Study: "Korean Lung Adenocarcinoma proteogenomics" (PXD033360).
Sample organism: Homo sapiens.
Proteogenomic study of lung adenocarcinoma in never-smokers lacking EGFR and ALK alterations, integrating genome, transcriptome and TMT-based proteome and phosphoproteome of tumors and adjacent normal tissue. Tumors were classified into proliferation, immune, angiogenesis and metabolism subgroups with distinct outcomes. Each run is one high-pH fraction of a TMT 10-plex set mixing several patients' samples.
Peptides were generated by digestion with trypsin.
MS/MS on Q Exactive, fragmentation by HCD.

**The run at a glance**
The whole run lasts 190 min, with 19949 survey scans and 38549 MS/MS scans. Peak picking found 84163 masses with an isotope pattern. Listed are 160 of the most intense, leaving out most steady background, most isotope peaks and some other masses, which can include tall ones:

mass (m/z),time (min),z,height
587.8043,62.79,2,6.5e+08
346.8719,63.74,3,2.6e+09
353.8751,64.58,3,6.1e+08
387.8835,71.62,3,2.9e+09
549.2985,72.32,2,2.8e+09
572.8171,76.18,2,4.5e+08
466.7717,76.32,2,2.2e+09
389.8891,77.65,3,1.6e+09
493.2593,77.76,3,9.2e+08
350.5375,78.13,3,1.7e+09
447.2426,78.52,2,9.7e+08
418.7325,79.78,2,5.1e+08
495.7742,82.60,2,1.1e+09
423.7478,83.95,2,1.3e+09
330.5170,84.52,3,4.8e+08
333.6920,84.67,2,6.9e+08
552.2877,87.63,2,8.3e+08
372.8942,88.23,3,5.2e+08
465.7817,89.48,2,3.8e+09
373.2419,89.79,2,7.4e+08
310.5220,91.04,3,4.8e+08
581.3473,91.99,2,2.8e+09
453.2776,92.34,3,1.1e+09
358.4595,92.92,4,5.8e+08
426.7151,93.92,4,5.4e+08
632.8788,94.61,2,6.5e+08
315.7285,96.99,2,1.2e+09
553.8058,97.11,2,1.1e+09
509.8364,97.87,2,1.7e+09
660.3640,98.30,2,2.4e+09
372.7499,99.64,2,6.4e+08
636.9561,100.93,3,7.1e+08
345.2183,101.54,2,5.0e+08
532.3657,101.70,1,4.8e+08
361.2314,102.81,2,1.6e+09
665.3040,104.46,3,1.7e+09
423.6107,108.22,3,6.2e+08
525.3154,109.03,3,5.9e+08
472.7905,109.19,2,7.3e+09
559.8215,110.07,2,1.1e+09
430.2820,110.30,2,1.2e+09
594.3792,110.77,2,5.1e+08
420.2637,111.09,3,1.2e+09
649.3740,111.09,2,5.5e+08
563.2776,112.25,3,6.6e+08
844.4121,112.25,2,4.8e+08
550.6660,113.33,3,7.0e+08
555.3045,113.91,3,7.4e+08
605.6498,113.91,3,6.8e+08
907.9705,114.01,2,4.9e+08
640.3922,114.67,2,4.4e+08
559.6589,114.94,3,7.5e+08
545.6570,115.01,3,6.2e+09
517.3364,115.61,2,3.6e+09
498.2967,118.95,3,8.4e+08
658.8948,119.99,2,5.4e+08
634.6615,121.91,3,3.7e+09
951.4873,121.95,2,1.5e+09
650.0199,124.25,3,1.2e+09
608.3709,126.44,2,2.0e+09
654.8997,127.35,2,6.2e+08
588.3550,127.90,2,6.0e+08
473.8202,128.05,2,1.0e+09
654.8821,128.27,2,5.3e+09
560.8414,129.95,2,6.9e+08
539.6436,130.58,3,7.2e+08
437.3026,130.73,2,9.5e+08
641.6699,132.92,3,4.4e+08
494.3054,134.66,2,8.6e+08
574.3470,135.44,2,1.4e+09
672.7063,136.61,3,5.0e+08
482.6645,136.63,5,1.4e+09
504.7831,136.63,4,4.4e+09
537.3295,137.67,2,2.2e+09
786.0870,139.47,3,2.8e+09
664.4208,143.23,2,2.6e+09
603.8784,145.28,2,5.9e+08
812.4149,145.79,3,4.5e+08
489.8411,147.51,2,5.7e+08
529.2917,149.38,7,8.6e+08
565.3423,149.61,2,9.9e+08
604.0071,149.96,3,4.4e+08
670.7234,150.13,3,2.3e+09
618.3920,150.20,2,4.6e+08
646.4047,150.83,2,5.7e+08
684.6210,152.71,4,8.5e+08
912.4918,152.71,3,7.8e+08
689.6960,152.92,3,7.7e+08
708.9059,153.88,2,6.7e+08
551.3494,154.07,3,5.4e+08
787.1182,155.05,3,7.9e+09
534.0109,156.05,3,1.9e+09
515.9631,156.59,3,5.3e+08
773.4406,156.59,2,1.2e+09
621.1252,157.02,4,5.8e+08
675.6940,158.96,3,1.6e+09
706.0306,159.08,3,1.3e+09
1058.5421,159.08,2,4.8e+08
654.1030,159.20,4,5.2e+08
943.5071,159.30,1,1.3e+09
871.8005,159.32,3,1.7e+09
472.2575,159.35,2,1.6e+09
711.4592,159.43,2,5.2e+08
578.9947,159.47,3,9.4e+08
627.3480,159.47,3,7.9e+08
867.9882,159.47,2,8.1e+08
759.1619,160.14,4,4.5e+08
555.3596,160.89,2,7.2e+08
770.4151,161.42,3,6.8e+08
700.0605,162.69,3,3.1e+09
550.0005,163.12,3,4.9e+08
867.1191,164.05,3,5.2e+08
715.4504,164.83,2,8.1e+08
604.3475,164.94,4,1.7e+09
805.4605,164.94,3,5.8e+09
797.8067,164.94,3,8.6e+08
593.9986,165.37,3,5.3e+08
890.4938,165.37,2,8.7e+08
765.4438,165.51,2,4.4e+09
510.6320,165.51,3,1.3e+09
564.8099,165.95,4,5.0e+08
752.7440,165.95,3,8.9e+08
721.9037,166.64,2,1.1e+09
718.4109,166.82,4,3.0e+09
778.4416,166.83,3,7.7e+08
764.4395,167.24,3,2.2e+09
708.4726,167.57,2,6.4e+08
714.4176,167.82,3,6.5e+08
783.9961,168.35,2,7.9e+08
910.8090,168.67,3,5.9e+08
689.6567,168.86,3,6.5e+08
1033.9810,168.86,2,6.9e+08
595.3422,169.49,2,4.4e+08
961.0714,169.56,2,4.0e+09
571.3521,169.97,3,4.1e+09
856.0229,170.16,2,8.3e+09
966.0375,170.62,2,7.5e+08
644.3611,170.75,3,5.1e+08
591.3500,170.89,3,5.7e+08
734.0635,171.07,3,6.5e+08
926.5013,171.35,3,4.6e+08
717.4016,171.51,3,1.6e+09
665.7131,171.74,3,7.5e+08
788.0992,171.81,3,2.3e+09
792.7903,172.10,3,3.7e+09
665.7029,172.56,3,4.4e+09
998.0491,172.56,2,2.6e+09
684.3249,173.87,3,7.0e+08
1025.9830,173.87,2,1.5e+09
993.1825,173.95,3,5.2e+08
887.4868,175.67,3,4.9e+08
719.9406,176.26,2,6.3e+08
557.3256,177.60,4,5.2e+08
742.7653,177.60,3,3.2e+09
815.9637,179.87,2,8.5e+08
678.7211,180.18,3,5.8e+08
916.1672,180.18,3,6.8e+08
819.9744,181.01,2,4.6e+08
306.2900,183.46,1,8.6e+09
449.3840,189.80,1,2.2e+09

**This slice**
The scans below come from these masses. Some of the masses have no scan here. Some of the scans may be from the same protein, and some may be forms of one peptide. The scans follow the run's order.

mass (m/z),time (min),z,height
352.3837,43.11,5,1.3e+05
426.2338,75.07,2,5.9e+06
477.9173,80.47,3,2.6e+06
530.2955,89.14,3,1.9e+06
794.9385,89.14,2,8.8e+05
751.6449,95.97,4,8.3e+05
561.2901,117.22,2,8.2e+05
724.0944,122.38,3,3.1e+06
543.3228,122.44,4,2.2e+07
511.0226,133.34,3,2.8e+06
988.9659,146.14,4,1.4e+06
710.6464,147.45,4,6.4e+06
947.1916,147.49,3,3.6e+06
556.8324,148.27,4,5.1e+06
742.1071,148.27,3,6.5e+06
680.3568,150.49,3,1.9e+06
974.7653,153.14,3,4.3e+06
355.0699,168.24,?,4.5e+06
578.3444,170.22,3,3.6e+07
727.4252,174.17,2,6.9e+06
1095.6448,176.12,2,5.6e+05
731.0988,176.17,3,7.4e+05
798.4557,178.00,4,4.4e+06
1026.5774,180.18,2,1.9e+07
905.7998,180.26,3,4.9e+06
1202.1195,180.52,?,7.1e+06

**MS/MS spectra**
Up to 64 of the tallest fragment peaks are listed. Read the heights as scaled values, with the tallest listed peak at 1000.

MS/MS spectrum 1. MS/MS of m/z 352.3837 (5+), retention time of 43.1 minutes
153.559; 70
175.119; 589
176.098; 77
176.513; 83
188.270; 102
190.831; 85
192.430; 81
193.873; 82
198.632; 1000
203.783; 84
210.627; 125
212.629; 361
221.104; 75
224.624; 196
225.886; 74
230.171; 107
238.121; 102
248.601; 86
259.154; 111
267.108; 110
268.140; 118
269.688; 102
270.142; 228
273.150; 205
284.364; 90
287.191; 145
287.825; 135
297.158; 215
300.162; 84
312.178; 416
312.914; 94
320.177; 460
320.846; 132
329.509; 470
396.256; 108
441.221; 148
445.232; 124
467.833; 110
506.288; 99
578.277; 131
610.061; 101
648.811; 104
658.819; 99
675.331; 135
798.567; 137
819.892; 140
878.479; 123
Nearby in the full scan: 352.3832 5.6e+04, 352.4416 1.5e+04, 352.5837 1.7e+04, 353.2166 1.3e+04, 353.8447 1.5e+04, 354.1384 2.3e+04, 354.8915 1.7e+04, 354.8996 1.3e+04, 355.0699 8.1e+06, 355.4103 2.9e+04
Proposed peptide: (tmt)-GHDHRGPPPHEHR
ID confidence: 0.99
Peak annotations: y1 (175.12), y2 (312.18), y3 (441.22), y4 (578.28), y5 (675.33), b1 (287.19), b2++ (212.63), b3++ (270.14), b6++ (445.23), b6+++ (297.16), b7+++ (329.51), y11-H2O++ (658.82), a2 (396.26), whole tag (230.17)

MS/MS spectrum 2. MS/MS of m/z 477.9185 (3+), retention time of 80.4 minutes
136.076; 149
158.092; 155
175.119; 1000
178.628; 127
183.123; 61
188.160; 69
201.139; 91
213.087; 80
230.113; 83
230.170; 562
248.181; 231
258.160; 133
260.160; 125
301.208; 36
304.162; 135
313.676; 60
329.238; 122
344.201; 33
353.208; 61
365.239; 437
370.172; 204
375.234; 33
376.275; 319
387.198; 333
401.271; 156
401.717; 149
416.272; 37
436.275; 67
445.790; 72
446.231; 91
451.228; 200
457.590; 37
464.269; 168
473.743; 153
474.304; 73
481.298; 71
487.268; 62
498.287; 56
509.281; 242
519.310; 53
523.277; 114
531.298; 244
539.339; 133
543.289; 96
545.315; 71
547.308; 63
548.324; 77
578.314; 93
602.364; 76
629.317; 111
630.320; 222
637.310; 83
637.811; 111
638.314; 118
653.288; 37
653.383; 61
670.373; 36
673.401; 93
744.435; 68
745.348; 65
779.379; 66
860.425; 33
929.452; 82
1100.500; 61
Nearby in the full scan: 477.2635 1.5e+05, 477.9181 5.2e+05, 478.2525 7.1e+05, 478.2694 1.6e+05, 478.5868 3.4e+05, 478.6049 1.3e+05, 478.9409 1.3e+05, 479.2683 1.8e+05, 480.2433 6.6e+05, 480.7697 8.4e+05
Proposed peptide: (tmt)-VSN(deam)RDSGVPDR
ID confidence: 0.99
Peak annotations: y1 (175.12), y3 (387.20), y5 (543.29), y6 (630.32), y7 (745.35), y8++ (451.23), b1 (329.24), b2 (416.27), b3 (531.30), b4++ (344.20), b5++ (401.72), b7++ (473.74), b8++ (523.28), b10++ (629.32), y1-NH3 (158.09), y3-NH3 (370.17), b4-NH3 (670.37), b7-NH3 (929.45), whole tag (230.17)

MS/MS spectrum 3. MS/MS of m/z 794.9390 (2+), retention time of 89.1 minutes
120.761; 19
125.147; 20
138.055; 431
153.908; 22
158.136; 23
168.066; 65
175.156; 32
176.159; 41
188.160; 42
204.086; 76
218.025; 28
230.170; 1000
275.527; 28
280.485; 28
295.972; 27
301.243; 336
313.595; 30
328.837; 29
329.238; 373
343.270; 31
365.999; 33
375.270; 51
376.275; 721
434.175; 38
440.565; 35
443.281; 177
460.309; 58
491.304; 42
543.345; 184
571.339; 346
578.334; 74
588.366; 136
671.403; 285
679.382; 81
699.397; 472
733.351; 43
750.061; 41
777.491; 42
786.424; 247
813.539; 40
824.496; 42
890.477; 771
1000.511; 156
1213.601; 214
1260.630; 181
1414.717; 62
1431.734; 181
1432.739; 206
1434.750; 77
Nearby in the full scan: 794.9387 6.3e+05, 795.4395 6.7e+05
Proposed peptide: (tmt)-VNQQPNTSDK(tmt)
ID confidence: 0.99
Peak annotations: y1 (376.28), y2 (491.30), y3 (578.33), y4 (679.38), y6 (890.48), y9 (1260.63), b1 (329.24), b2 (443.28), b3 (571.34), b4 (699.40), b9 (1213.60), a1 (301.24), a3 (543.35), a4 (671.40), p-NH3++ (786.42), whole tag (230.17)

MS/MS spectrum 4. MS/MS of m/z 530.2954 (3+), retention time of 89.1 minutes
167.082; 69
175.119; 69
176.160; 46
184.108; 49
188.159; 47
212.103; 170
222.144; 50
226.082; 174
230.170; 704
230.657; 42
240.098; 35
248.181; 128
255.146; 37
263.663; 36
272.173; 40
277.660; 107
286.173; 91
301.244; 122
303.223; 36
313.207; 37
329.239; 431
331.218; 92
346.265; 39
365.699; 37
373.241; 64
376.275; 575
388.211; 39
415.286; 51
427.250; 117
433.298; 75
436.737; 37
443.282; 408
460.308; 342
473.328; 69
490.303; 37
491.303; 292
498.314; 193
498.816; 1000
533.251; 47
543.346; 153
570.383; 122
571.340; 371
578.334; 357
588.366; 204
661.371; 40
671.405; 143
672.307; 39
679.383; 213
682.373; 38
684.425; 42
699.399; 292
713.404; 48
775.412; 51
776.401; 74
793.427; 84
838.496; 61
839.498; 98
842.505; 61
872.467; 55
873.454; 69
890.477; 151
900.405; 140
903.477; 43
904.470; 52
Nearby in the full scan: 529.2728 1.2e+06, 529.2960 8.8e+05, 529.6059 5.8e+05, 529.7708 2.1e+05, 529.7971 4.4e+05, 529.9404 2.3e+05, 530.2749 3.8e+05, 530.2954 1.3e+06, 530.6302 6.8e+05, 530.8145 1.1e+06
Same neutral mass as scan 3, in a different charge state and at about the same time. Shared peaks include scan 3's b2, b3, b4, y1, y2, y3, y4 and y6.
Proposed peptide: (tmt)-VNQQPNTSDK(tmt)
ID confidence: 0.99
Peak annotations: y1 (376.28), y2 (491.30), y3 (578.33), y4 (679.38), y5 (793.43), y6 (890.48), b1 (329.24), b2 (443.28), b3 (571.34), b4 (699.40), y4-H2O (661.37), y5-H2O (775.41), y5-NH3 (776.40), y5-H2O++ (388.21), y6-H2O (872.47), y6-NH3 (873.45), y6-H2O++ (436.74), b4-NH3 (682.37), a1 (301.24), a2 (415.29), a3 (543.35), a4 (671.41), int PN-CO (184.11), int PN (212.10), whole tag (230.17)

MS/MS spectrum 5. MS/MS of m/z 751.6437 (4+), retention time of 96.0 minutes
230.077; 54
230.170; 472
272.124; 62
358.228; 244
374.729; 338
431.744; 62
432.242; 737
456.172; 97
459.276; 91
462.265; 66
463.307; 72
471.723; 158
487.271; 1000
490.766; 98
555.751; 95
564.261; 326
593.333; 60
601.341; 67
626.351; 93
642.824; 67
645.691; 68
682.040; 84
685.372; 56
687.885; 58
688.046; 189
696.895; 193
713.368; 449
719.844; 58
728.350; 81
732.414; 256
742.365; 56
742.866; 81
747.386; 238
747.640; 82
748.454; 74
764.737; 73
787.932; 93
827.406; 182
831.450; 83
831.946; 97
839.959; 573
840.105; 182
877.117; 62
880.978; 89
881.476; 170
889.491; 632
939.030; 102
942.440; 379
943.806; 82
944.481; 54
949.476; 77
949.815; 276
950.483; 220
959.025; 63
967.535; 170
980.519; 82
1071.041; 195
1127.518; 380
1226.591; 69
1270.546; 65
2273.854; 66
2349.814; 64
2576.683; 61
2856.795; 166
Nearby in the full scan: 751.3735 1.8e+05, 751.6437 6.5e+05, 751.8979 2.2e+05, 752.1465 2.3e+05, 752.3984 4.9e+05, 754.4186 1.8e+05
Proposed peptide: (tmt)-QEPENDQGVVSQAGK(tmt)DDRESK(tmt)
ID confidence: 0.99
Peak annotations: y2 (463.31), y4 (748.45), y4++ (374.73), y5++ (432.24), y8++ (696.90), y9++ (732.41), y11++ (839.96), y12++ (889.49), y12+++ (593.33), y13++ (939.03), y13+++ (626.35), y14++ (967.54), y15+++ (688.05), b1 (358.23), b2 (487.27), b4 (713.37), b5 (827.41), b6 (942.44), b8 (1127.52), b9 (1226.59), b16++ (1071.04), y8-H2O++ (687.89), y10-NH3++ (787.93), y11-NH3++ (831.45), y12-NH3++ (880.98), y14-NH3++ (959.03), a2 (459.28), a4 (685.37), p-NH3++++ (747.39), int ND (230.08), int PEND (456.17), whole tag (230.17), p-NH3++++ 13C (747.64), y11-NH3++ 13C (831.95), y12-NH3++ 13C (881.48)

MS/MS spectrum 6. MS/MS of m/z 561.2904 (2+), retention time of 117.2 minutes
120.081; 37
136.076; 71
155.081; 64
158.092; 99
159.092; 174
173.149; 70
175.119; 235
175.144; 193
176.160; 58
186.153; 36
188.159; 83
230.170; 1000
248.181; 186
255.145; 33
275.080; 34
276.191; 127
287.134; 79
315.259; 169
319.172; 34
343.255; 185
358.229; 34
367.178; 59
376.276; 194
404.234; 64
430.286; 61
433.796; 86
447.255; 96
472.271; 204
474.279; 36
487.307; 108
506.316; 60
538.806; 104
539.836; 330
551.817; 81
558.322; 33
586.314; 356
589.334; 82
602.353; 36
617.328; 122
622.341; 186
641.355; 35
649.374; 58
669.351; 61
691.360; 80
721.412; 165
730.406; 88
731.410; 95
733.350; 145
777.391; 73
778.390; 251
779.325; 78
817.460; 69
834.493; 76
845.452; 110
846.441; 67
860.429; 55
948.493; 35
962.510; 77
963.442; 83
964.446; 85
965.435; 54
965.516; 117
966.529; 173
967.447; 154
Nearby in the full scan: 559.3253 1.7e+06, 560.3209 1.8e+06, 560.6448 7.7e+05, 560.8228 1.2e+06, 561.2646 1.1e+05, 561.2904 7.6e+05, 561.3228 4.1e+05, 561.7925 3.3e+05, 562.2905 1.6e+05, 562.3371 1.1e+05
Proposed peptide: (tmt)-LNC(cam)WGSR
ID confidence: 0.55
Peak annotations: y1 (175.12), y3 (319.17), y6 (779.33), b1 (343.26), b3 (617.33), b5 (860.43), y1-NH3 (158.09), a1 (315.26), a3 (589.33), imm. W (159.09), whole tag (230.17)
Probably co-isolated: (tmt)-AGNNM(ox)LLVGVHGPR (3+, m/z 560.64): b2 (358.23), b3 (472.27), b4 (586.31), y6 (622.34), y7 (721.41), b5 (733.35), y8 (834.49)

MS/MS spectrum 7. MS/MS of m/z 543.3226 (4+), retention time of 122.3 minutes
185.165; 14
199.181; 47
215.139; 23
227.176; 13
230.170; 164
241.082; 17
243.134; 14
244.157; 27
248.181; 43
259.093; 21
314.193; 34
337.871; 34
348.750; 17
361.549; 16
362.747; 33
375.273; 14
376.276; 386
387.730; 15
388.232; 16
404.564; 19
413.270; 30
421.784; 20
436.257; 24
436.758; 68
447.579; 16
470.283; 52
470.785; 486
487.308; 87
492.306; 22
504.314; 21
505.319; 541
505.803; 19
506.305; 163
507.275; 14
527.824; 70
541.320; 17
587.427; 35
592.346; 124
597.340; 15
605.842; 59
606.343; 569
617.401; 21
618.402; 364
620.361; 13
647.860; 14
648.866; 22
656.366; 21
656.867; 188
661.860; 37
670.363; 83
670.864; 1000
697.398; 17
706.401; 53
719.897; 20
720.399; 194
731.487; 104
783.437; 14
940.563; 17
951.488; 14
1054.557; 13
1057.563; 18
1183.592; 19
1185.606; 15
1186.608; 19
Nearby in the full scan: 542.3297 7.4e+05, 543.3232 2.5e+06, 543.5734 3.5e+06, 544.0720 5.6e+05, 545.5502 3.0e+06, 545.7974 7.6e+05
Proposed peptide: (tmt)-K(tmt)HTDAAEEVLLEK(tmt)
ID confidence: 0.99
Peak annotations: y1 (376.28), y2 (505.32), y3 (618.40), y4 (731.49), b1 (587.43), b2++ (362.75), b3++ (413.27), b4 (940.56), b4++ (470.79), b4+++ (314.19), b5++ (506.31), b5+++ (337.87), b6+++ (361.55), b7++ (606.34), b7+++ (404.56), b8++ (670.86), b8+++ (447.58), b9++ (720.40), y2-H2O (487.31), y2-H2O++ (244.16), b7-H2O++ (597.34), b8-H2O++ (661.86), int LL-CO (199.18), int LE-CO (215.14), int LL (227.18), int EE-H2O (241.08), int LE (243.13), int EE (259.09), whole tag (230.17)

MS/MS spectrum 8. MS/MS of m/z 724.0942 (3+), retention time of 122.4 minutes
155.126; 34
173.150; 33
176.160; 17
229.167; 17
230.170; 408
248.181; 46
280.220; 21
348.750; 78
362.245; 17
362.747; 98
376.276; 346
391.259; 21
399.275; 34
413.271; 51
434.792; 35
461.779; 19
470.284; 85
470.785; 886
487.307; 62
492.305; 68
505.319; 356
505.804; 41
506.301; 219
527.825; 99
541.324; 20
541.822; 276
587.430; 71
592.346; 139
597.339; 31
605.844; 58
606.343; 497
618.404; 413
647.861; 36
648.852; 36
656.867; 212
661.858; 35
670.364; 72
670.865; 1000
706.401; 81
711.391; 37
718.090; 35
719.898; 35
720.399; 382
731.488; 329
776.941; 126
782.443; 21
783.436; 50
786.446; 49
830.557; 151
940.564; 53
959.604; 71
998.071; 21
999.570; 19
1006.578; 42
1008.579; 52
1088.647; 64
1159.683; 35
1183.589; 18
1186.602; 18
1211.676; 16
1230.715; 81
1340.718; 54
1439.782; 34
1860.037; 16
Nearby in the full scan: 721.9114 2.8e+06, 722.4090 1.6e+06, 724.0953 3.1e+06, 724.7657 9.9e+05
The same neutral mass as scan 7, at another charge and at about the same time. Shared peaks include that scan's b5++, b7++, b8++, b9++, y1, y2, y3 and y4.
Proposed peptide: (tmt)-K(tmt)HTDAAEEVLLEK(tmt)
ID confidence: 0.99
Peak annotations: y1 (376.28), y2 (505.32), y3 (618.40), y4 (731.49), y5 (830.56), y6 (959.60), y7 (1088.65), y8 (1159.68), y9 (1230.72), b1 (587.43), b2++ (362.75), b3++ (413.27), b4 (940.56), b4++ (470.79), b5++ (506.30), b6++ (541.82), b7 (1211.68), b7++ (606.34), b8 (1340.72), b8++ (670.87), b9 (1439.78), b9++ (720.40), b10++ (776.94), y2-H2O (487.31), b4-H2O++ (461.78), b7-H2O++ (597.34), b8-H2O++ (661.86), b9-H2O++ (711.39), p-H2O+++ (718.09), whole tag (230.17)

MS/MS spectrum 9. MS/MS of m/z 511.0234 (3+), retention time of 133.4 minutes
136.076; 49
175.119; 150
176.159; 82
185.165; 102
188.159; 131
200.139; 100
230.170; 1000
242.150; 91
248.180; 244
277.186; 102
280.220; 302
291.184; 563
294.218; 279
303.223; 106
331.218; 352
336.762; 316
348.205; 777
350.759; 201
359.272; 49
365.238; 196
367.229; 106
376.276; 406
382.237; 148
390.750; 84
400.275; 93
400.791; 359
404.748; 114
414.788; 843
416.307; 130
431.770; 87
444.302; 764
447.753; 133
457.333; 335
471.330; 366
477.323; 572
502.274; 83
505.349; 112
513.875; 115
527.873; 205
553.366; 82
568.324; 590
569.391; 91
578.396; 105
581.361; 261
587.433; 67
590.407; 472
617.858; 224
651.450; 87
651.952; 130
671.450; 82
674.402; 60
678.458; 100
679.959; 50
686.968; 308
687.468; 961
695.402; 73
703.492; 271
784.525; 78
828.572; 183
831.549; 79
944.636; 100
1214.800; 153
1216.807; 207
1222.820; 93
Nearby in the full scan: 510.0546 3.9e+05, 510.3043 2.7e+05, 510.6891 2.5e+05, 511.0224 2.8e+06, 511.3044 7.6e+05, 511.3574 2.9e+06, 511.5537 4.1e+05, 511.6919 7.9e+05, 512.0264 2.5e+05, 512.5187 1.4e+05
Proposed peptide: (tmt)-K(tmt)LQLLTK(tmt)
ID confidence: 0.99
Peak annotations: y1 (376.28), y2 (477.32), y3 (590.41), y4 (703.49), y5 (831.55), y6 (944.64), b1 (587.43), b1++ (294.22), b2++ (350.76), b3 (828.57), b3++ (414.79), b4++ (471.33), b5++ (527.87), b6++ (578.40), b6-H2O++ (569.39), p-NH3+++ (505.35), whole tag (230.17)

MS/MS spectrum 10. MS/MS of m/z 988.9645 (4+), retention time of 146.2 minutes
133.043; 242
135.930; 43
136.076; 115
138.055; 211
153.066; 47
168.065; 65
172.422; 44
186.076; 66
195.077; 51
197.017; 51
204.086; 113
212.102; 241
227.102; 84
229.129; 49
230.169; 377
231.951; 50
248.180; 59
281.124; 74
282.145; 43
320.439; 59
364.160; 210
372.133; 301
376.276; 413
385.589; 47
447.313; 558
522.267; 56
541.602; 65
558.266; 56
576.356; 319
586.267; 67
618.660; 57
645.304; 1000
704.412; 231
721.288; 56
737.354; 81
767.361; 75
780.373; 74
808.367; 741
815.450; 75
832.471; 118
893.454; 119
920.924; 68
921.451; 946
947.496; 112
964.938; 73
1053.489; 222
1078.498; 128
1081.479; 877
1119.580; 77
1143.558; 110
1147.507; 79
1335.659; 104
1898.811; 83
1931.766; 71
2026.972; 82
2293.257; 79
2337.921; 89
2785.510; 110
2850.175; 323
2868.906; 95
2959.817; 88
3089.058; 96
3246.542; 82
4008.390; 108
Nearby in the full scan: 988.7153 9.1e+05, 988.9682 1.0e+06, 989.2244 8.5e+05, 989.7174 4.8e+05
Proposed peptide: (tmt)-NGEDYIC(cam)PNC(cam)TILQVQDETHSETADQQEAK(tmt) via the M+1 peak
ID confidence: 0.85
Peak annotations: y1 (376.28), y2 (447.31), y3 (576.36), y4 (704.41), y5 (832.47), y6 (947.50), y8 (1119.58), y10 (1335.66), y18++ (1143.56), b4 (645.30), b5 (808.37), b6 (921.45), b7 (1081.48), y5-NH3 (815.45), y15-NH3++ (964.94), y17-NH3++ (1078.50), a5 (780.37), a6 (893.45), a7 (1053.49), int PN (212.10), int C(cam)PN (372.13), int PNC(cam)TI (586.27), imm. C(cam) (133.04), imm. Y (136.08), whole tag (230.17)

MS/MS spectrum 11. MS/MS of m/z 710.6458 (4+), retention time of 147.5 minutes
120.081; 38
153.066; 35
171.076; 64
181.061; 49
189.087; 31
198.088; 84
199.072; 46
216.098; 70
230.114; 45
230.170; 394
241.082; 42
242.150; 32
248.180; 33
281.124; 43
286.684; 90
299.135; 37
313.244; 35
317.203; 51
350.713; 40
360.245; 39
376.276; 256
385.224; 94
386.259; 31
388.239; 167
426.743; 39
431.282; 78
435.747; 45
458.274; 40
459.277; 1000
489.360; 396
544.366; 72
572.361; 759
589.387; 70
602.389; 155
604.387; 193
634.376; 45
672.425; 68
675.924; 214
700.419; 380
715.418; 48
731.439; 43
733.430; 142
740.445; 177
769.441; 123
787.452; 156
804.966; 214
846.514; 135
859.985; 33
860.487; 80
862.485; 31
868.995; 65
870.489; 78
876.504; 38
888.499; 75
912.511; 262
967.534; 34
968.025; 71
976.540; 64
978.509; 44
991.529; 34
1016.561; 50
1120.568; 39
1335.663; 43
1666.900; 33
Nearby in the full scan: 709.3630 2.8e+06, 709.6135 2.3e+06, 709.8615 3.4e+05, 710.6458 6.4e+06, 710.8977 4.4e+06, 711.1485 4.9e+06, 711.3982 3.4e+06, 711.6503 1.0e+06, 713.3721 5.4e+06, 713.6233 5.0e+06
Proposed peptide: (tmt)-SAALQSTQSQEEFK(tmt)LEDLK(tmt)
ID confidence: 0.99
Peak annotations: y1 (376.28), y2 (489.36), y3 (604.39), y4 (733.43), y5 (846.51), y6++ (602.39), y7++ (675.92), y8++ (740.45), y9++ (804.97), y10++ (869.00), y11++ (912.51), y12++ (976.54), b1 (317.20), b2 (388.24), b3 (459.28), b4 (572.36), b5 (700.42), b6 (787.45), b7 (888.50), b8 (1016.56), y4-H2O (715.42), y8-H2O++ (731.44), y10-H2O++ (859.99), y10-NH3++ (860.49), y12-H2O++ (967.53), y12-NH3++ (968.03), b6-H2O (769.44), b7-H2O (870.49), a2 (360.25), a3 (431.28), a4 (544.37), a5 (672.43), int ST-H2O (171.08), int ST (189.09), int QS-H2O (198.09), int QS (216.10), int TQ (230.11), int LQ (242.15), int EFK(tmt) (634.38), imm. F (120.08), whole tag (230.17)

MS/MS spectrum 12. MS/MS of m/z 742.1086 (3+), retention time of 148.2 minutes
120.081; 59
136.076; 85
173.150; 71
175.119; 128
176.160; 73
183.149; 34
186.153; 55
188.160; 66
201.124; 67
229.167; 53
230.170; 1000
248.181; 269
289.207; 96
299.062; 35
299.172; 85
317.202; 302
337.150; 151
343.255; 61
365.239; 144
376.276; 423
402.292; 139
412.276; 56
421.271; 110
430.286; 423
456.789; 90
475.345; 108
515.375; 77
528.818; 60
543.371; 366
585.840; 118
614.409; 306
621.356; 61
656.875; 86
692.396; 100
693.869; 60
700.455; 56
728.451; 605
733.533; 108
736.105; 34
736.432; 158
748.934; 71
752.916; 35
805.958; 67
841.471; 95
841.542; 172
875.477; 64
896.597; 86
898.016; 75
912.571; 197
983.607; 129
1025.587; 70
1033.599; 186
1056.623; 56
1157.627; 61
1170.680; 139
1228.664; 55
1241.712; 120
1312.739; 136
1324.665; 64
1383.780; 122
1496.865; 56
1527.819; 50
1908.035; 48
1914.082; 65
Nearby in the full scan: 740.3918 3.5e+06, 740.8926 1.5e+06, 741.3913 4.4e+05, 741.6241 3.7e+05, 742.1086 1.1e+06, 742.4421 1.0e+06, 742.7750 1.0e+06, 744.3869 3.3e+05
Proposed peptide: (tmt)-SLIANLAAANC(cam)YK(tmt)K(tmt)
ID confidence: 0.99
Peak annotations: y1 (376.28), y2 (733.53), y3 (896.60), y4 (1056.62), y4++ (528.82), y5 (1170.68), y5++ (585.84), y6 (1241.71), y6++ (621.36), y7 (1312.74), y7++ (656.88), y8 (1383.78), y8++ (692.40), y9 (1496.87), y9++ (748.93), y10++ (805.96), y11++ (841.47), y12++ (898.02), b1 (317.20), b2 (430.29), b3 (543.37), b4 (614.41), b5 (728.45), b6 (841.54), b7 (912.57), b8 (983.61), b2-H2O (412.28), a1 (289.21), a2 (402.29), a3 (515.38), a5 (700.46), p-H2O+++ (736.11), p-NH3+++ (736.43), int IAN (299.17), imm. Y (136.08), whole tag (230.17)

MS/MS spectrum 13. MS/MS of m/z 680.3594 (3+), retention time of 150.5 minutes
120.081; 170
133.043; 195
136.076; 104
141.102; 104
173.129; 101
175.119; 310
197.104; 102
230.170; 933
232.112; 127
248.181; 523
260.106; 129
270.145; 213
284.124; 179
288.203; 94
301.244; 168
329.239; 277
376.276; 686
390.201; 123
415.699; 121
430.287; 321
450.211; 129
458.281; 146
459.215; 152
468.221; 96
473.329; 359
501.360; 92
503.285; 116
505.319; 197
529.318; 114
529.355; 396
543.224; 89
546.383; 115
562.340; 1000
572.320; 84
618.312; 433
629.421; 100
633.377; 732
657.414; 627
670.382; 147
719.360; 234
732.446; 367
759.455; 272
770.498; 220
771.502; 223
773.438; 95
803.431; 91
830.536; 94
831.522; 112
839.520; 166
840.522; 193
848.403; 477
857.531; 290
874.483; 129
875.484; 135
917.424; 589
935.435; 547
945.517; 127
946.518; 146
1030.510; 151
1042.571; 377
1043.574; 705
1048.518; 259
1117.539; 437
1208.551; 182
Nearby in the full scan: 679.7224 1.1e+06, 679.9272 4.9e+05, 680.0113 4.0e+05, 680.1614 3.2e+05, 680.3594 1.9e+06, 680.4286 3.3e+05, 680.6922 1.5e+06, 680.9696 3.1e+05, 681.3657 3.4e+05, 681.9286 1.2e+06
Proposed peptide: (tmt)-C(cam)IDTESLC(cam)VVAGEK(tmt)
ID confidence: 0.99
Peak annotations: y1 (376.28), y2 (505.32), y3 (562.34), y4 (633.38), y5 (732.45), y6 (831.52), b1 (390.20), b2 (503.29), b3 (618.31), b4 (719.36), b5 (848.40), b6 (935.44), b7 (1048.52), b8 (1208.55), b6-H2O (917.42), b7-H2O (1030.51), imm. C(cam) (133.04), whole tag (230.17)
Probably co-isolated: (tmt)-VTVQLSHPADMQLVLR (3+, m/z 679.39): y1 (175.12), y2 (288.20), b2 (430.29), b3 (529.36), b4 (657.41), y6 (759.46), b5 (770.50), b6 (857.53), y7 (874.48), y8 (945.52), y9 (1042.57)

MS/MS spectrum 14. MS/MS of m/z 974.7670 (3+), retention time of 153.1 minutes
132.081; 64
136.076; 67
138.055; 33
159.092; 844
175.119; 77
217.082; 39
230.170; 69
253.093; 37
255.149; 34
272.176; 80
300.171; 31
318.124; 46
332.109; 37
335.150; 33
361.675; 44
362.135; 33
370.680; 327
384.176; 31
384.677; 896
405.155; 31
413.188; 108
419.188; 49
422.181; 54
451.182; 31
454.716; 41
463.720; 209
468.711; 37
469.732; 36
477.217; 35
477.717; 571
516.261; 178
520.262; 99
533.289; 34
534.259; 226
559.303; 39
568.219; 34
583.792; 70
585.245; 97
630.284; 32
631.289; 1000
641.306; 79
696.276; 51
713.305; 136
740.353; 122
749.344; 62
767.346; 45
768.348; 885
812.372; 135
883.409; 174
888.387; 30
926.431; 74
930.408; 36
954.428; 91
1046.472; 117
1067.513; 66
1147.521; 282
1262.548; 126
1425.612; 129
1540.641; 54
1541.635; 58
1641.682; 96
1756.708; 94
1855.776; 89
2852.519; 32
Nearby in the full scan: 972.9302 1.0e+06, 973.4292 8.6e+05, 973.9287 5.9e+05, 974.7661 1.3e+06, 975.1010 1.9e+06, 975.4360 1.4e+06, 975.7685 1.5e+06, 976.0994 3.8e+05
Proposed peptide: (tmt)-GNDDHWIVDTDYDTYAVQYSC(cam)R
ID confidence: 0.99
Peak annotations: y1 (175.12), y2 (335.15), y3 (422.18), y4 (585.25), y5 (713.31), y6 (812.37), y7 (883.41), y8 (1046.47), y9 (1147.52), y10 (1262.55), y11 (1425.61), y12 (1540.64), y13 (1641.68), y14 (1756.71), y15 (1855.78), b3 (516.26), b4 (631.29), b5 (768.35), b5++ (384.68), b6 (954.43), b6++ (477.72), b7 (1067.51), b7++ (534.26), b8++ (583.79), b9++ (641.31), b11++ (749.34), b13++ (888.39), y2-NH3 (318.12), y3-NH3 (405.16), y4-NH3 (568.22), y5-NH3 (696.28), b6-H2O++ (468.71), b14-NH3++ (930.41), a5 (740.35), a6 (926.43), int DT (217.08), int DH (253.09), int WI-CO (272.18), int WI (300.17), int DTD (332.11), int DTYA (451.18), imm. Y (136.08), imm. W (159.09), whole tag (230.17), y12 13C (1541.64)

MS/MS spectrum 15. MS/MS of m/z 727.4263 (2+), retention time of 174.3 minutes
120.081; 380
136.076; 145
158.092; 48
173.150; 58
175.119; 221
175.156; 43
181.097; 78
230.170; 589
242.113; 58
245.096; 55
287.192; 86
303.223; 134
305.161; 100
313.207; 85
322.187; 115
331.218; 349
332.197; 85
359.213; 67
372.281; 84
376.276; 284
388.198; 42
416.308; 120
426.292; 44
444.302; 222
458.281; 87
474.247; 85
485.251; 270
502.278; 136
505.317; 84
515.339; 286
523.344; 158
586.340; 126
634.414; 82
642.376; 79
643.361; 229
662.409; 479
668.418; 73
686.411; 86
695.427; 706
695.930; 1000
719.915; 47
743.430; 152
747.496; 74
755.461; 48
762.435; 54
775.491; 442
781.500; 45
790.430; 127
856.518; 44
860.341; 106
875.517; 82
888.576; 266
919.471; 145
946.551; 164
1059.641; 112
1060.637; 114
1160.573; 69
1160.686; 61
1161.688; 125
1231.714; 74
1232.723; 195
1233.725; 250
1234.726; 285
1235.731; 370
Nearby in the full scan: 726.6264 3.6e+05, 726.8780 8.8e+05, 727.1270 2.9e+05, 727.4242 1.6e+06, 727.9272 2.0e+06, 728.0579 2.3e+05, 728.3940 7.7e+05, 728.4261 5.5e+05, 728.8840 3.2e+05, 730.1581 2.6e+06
Proposed peptide: (tmt)-TIAFLLPM(ox)FR
ID confidence: 0.99
Peak annotations: y1 (175.12), y2 (322.19), b1 (331.22), b2 (444.30), b3 (515.34), b4 (662.41), b5 (775.49), b6 (888.58), y1-NH3 (158.09), y2-NH3 (305.16), y4-CH4SO (502.28), y7-CH4SO (875.52), y8-CH4SO (946.55), y9-CH4SO (1059.64), b2-H2O (426.29), a1 (303.22), a2 (416.31), a4 (634.41), a5 (747.50), p-CH4SO++ (695.43), int IAF (332.20), imm. F (120.08), whole tag (230.17), p-CH4SO++ 13C (695.93), y9-CH4SO 13C (1060.64)

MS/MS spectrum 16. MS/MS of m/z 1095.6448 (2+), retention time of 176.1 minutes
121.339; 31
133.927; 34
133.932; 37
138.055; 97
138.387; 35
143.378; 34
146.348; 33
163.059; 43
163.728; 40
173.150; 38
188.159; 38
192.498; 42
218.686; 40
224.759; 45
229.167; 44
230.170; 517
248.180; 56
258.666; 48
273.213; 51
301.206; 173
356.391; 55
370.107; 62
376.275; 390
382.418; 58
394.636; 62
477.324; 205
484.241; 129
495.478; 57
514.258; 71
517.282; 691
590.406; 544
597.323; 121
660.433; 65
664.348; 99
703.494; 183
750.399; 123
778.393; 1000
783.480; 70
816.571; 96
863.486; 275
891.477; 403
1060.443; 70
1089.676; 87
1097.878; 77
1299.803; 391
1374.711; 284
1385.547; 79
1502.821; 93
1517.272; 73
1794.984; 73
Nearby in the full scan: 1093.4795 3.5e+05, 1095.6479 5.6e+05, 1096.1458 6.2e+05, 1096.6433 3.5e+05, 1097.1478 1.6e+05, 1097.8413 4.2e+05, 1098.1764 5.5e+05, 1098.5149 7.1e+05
Proposed peptide: (tmt)-ATDFNLPLSADIILTK(tmt)
ID confidence: 0.99
Peak annotations: y1 (376.28), y2 (477.32), y3 (590.41), y4 (703.49), y5 (816.57), y8 (1089.68), y10 (1299.80), b1 (301.21), b3 (517.28), b4 (664.35), b5 (778.39), b6 (891.48), b11 (1374.71), a1 (273.21), a5 (750.40), a6 (863.49), int PLSAD (484.24), int PLSADI (597.32), whole tag (230.17)

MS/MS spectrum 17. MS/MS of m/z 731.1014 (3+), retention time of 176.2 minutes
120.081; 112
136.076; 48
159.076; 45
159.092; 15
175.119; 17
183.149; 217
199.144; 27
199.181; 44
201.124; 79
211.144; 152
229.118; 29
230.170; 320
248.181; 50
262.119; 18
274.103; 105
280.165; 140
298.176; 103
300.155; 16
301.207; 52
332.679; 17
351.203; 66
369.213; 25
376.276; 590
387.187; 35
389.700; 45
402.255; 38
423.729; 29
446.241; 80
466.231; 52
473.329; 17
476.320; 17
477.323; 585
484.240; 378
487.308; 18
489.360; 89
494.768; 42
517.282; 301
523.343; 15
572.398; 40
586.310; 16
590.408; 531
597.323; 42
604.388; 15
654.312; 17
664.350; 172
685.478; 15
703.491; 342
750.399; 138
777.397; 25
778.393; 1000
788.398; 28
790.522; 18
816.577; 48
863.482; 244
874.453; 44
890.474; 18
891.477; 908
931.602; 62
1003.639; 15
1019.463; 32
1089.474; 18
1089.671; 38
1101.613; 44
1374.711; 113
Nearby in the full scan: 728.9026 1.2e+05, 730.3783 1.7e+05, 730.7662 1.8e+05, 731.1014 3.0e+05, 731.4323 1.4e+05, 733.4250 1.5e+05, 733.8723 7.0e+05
Proposed peptide: (tmt)-ATDFNLPLSADIILTK(tmt) via the M+1 peak
ID confidence: 0.99
Peak annotations: y1 (376.28), y2 (477.32), y3 (590.41), y4 (703.49), y5 (816.58), y6 (931.60), y8 (1089.67), b1 (301.21), b2 (402.26), b3 (517.28), b4 (664.35), b5 (778.39), b6 (891.48), b8 (1101.61), b11 (1374.71), y3-H2O (572.40), y4-H2O (685.48), b6-NH3 (874.45), a5 (750.40), a6 (863.48), int SA (159.08), int LP-CO (183.15), int LS (201.12), int LP (211.14), int DI (229.12), int FN (262.12), int SAD (274.10), int PLS-H2O (280.17), int PLS (298.18), int ADI (300.16), int PLSA (369.21), int LSAD (387.19), int PLSAD (484.24), int PLSADI (597.32), imm. F (120.08), whole tag (230.17)

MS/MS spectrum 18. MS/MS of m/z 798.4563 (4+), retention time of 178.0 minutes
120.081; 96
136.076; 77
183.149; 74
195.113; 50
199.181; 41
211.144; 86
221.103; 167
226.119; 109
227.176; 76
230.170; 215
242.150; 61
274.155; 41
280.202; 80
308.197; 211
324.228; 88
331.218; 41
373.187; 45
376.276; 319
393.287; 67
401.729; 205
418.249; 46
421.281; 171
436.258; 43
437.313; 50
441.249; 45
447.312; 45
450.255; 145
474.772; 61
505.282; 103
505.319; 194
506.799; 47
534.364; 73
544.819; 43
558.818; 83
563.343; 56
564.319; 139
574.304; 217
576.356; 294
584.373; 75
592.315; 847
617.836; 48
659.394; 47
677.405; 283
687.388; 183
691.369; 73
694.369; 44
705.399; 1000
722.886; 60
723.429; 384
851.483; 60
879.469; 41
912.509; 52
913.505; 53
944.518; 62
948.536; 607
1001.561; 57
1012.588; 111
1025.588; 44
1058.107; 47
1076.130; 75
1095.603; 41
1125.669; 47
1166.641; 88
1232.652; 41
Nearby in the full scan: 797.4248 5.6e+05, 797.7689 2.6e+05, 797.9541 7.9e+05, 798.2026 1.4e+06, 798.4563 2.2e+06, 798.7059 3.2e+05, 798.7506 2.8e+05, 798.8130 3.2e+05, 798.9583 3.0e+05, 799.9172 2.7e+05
Proposed peptide: (tmt)-TSSSIPPIILLQFLHM(ox)AFPQFAEK(tmt) via the M+1 peak
ID confidence: 0.90
Peak annotations: y1 (376.28), y2 (505.32), y3 (576.36), y4 (723.43), y5 (851.48), y6 (948.54), y6++ (474.77), y7 (1095.60), y8 (1166.64), b1 (331.22), b2 (418.25), b3 (505.28), b4 (592.32), b5 (705.40), b8 (1012.59), b9 (1125.67), b4-H2O (574.30), b5-H2O (687.39), a4 (564.32), a5 (677.41), int IP-CO (183.15), int PP (195.11), int II-CO (199.18), int IP (211.14), int PQ (226.12), int II (227.18), int LQ (242.15), int IPP (308.20), int PII (324.23), int FPQ (373.19), int IPPI (421.28), int PIIL (437.31), int PPIIL (534.36), imm. F (120.08), whole tag (230.17)

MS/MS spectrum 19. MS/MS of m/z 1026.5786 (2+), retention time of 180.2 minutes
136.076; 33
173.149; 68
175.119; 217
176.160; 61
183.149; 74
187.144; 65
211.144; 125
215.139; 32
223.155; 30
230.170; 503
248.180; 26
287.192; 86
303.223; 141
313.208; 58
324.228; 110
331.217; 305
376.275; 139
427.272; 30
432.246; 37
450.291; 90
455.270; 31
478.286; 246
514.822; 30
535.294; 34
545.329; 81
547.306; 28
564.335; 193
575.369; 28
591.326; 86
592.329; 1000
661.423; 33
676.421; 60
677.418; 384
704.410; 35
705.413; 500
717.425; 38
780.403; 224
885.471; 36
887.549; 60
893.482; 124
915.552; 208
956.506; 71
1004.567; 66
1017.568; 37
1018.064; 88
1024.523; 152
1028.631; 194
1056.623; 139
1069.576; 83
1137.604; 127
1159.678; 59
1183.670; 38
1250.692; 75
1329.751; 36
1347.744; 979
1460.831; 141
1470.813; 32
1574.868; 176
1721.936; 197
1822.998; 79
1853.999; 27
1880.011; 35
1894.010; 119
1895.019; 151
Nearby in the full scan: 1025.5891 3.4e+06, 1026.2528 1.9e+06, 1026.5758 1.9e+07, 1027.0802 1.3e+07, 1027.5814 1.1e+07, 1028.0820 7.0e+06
Proposed peptide: (tmt)-TFNLPLLMLGGGGYTIR
ID confidence: 0.99
Peak annotations: y1 (175.12), y8 (780.40), y9 (893.48), y10 (1024.52), y11 (1137.60), y12 (1250.69), y13 (1347.74), y14 (1460.83), y15 (1574.87), y16 (1721.94), b1 (331.22), b2 (478.29), b3 (592.33), b4 (705.41), b6 (915.55), b7 (1028.63), b8 (1159.68), y5-H2O (591.33), a1 (303.22), a2 (450.29), a3 (564.34), a4 (677.42), a6 (887.55), p-H2O++ (1017.57), p-NH3++ (1018.06), int LP-CO (183.15), int TI-CO (187.14), int LP (211.14), int TI (215.14), int LPL (324.23), int PLLM (455.27), imm. Y (136.08), whole tag (230.17)

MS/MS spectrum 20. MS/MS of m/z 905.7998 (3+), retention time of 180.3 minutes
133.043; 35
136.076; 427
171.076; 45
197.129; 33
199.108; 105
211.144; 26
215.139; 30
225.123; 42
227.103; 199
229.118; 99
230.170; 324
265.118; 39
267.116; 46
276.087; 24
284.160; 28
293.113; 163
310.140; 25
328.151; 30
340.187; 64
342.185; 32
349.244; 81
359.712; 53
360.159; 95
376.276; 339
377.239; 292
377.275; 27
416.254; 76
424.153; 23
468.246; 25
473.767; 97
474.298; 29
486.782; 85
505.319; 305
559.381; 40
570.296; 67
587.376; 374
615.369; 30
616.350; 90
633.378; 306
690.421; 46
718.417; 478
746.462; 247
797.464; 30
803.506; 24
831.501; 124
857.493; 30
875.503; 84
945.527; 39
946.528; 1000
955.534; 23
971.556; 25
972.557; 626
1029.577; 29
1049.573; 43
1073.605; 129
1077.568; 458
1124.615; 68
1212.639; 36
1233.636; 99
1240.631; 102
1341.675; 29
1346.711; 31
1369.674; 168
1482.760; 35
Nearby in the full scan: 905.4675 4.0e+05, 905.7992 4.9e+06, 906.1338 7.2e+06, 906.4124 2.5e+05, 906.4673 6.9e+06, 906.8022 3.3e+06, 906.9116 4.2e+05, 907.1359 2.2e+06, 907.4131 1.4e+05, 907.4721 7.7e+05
Proposed peptide: (tmt)-FPLMLDMYELC(cam)TPELQEK(tmt)
ID confidence: 0.99
Peak annotations: y1 (376.28), y2 (505.32), y3 (633.38), y4 (746.46), y5 (875.50), y6 (972.56), y6++ (486.78), y7 (1073.61), y8 (1233.64), y9 (1346.71), b1 (377.24), b3 (587.38), b4 (718.42), b5 (831.50), b6 (946.53), b7 (1077.57), b8 (1240.63), b9 (1369.67), b10 (1482.76), y3-H2O (615.37), y3-NH3 (616.35), y5-H2O (857.49), y6-NH3 (955.53), a1 (349.24), a3 (559.38), a4 (690.42), a5 (803.51), a7 (1049.57), a8 (1212.64), a9 (1341.68), int TP (199.11), int PL (211.14), int PE (227.10), int LD (229.12), int YE-CO (265.12), int YE (293.11), int TPE-H2O (310.14), int TPE (328.15), int PEL (340.19), int PLM (342.19), int MLD (360.16), int MYE (424.15), int PELQ (468.25), int PLMLD (570.30), imm. C(cam) (133.04), imm. Y (136.08), whole tag (230.17)

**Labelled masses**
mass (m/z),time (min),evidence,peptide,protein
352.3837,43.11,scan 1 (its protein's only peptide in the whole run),(tmt)-GHDHRGPPPHEHR,PPP1R10 (rests on one peptide)
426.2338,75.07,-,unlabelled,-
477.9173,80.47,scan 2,(tmt)-VSN(deam)RDSGVPDR,IGKV2-30
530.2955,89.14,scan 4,(tmt)-VNQQPNTSDK(tmt),USP14
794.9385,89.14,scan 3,(tmt)-VNQQPNTSDK(tmt),USP14
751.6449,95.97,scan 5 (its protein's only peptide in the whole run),(tmt)-QEPENDQGVVSQAGK(tmt)DDRESK(tmt),DIDO1 (rests on one peptide)
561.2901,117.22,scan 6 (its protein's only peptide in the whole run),(tmt)-LNC(cam)WGSR (uncertain),"CFAP410, if the peptide is right (rests on one peptide)"
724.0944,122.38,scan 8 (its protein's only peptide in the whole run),(tmt)-K(tmt)HTDAAEEVLLEK(tmt),HIBCH (rests on one peptide)
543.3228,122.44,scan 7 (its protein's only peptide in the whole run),(tmt)-K(tmt)HTDAAEEVLLEK(tmt),HIBCH (rests on one peptide)
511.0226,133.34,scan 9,(tmt)-K(tmt)LQLLTK(tmt),AIDA
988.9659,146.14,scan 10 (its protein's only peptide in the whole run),(tmt)-NGEDYIC(cam)PNC(cam)TILQVQDETHSETADQQEAK(tmt) via the M+1 peak,DIDO1 (rests on one peptide)
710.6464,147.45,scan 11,(tmt)-SAALQSTQSQEEFK(tmt)LEDLK(tmt),AIDA
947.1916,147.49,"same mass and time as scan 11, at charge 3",(tmt)-SAALQSTQSQEEFK(tmt)LEDLK(tmt),AIDA
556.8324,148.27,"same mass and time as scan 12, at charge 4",(tmt)-SLIANLAAANC(cam)YK(tmt)K(tmt),ADK
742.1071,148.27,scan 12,(tmt)-SLIANLAAANC(cam)YK(tmt)K(tmt),ADK
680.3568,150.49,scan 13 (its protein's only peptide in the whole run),(tmt)-C(cam)IDTESLC(cam)VVAGEK(tmt),EXOSC9 (rests on one peptide)
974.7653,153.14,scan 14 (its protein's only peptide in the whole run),(tmt)-GNDDHWIVDTDYDTYAVQYSC(cam)R,RBP4 (rests on one peptide)
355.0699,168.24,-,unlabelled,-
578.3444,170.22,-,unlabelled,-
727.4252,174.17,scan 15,(tmt)-TIAFLLPM(ox)FR,DDX46
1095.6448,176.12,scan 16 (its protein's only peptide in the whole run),(tmt)-ATDFNLPLSADIILTK(tmt),LYST (rests on one peptide)
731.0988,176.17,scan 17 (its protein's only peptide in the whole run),(tmt)-ATDFNLPLSADIILTK(tmt) via the M+1 peak,LYST (rests on one peptide)
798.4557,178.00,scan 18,(tmt)-TSSSIPPIILLQFLHM(ox)AFPQFAEK(tmt) via the M+1 peak,USP14
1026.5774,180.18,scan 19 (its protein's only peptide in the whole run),(tmt)-TFNLPLLMLGGGGYTIR,HDAC2 (rests on one peptide)
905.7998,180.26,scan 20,(tmt)-FPLMLDMYELC(cam)TPELQEK(tmt),USP14
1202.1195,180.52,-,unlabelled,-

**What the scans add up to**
- Scans 3, 4, 18 and 20: 3 peptides of Ubiquitin carboxyl-terminal hydrolase 14 (USP14, P54578). These scans cover residues 166-189, 349-366 and 382-391 of its 494 residues.
- Scans 5 and 10: 2 peptides of Death-inducer obliterator 1 (DIDO1, Q9BTC0). These scans cover residues 217-237 and 310-339 of its 2240 residues.
- Scans 9 and 11: 2 peptides of Axin interactor, dorsalization-associated protein (AIDA, Q96BJ3). These scans cover residues 74-92 and 286-292 of its 306 residues.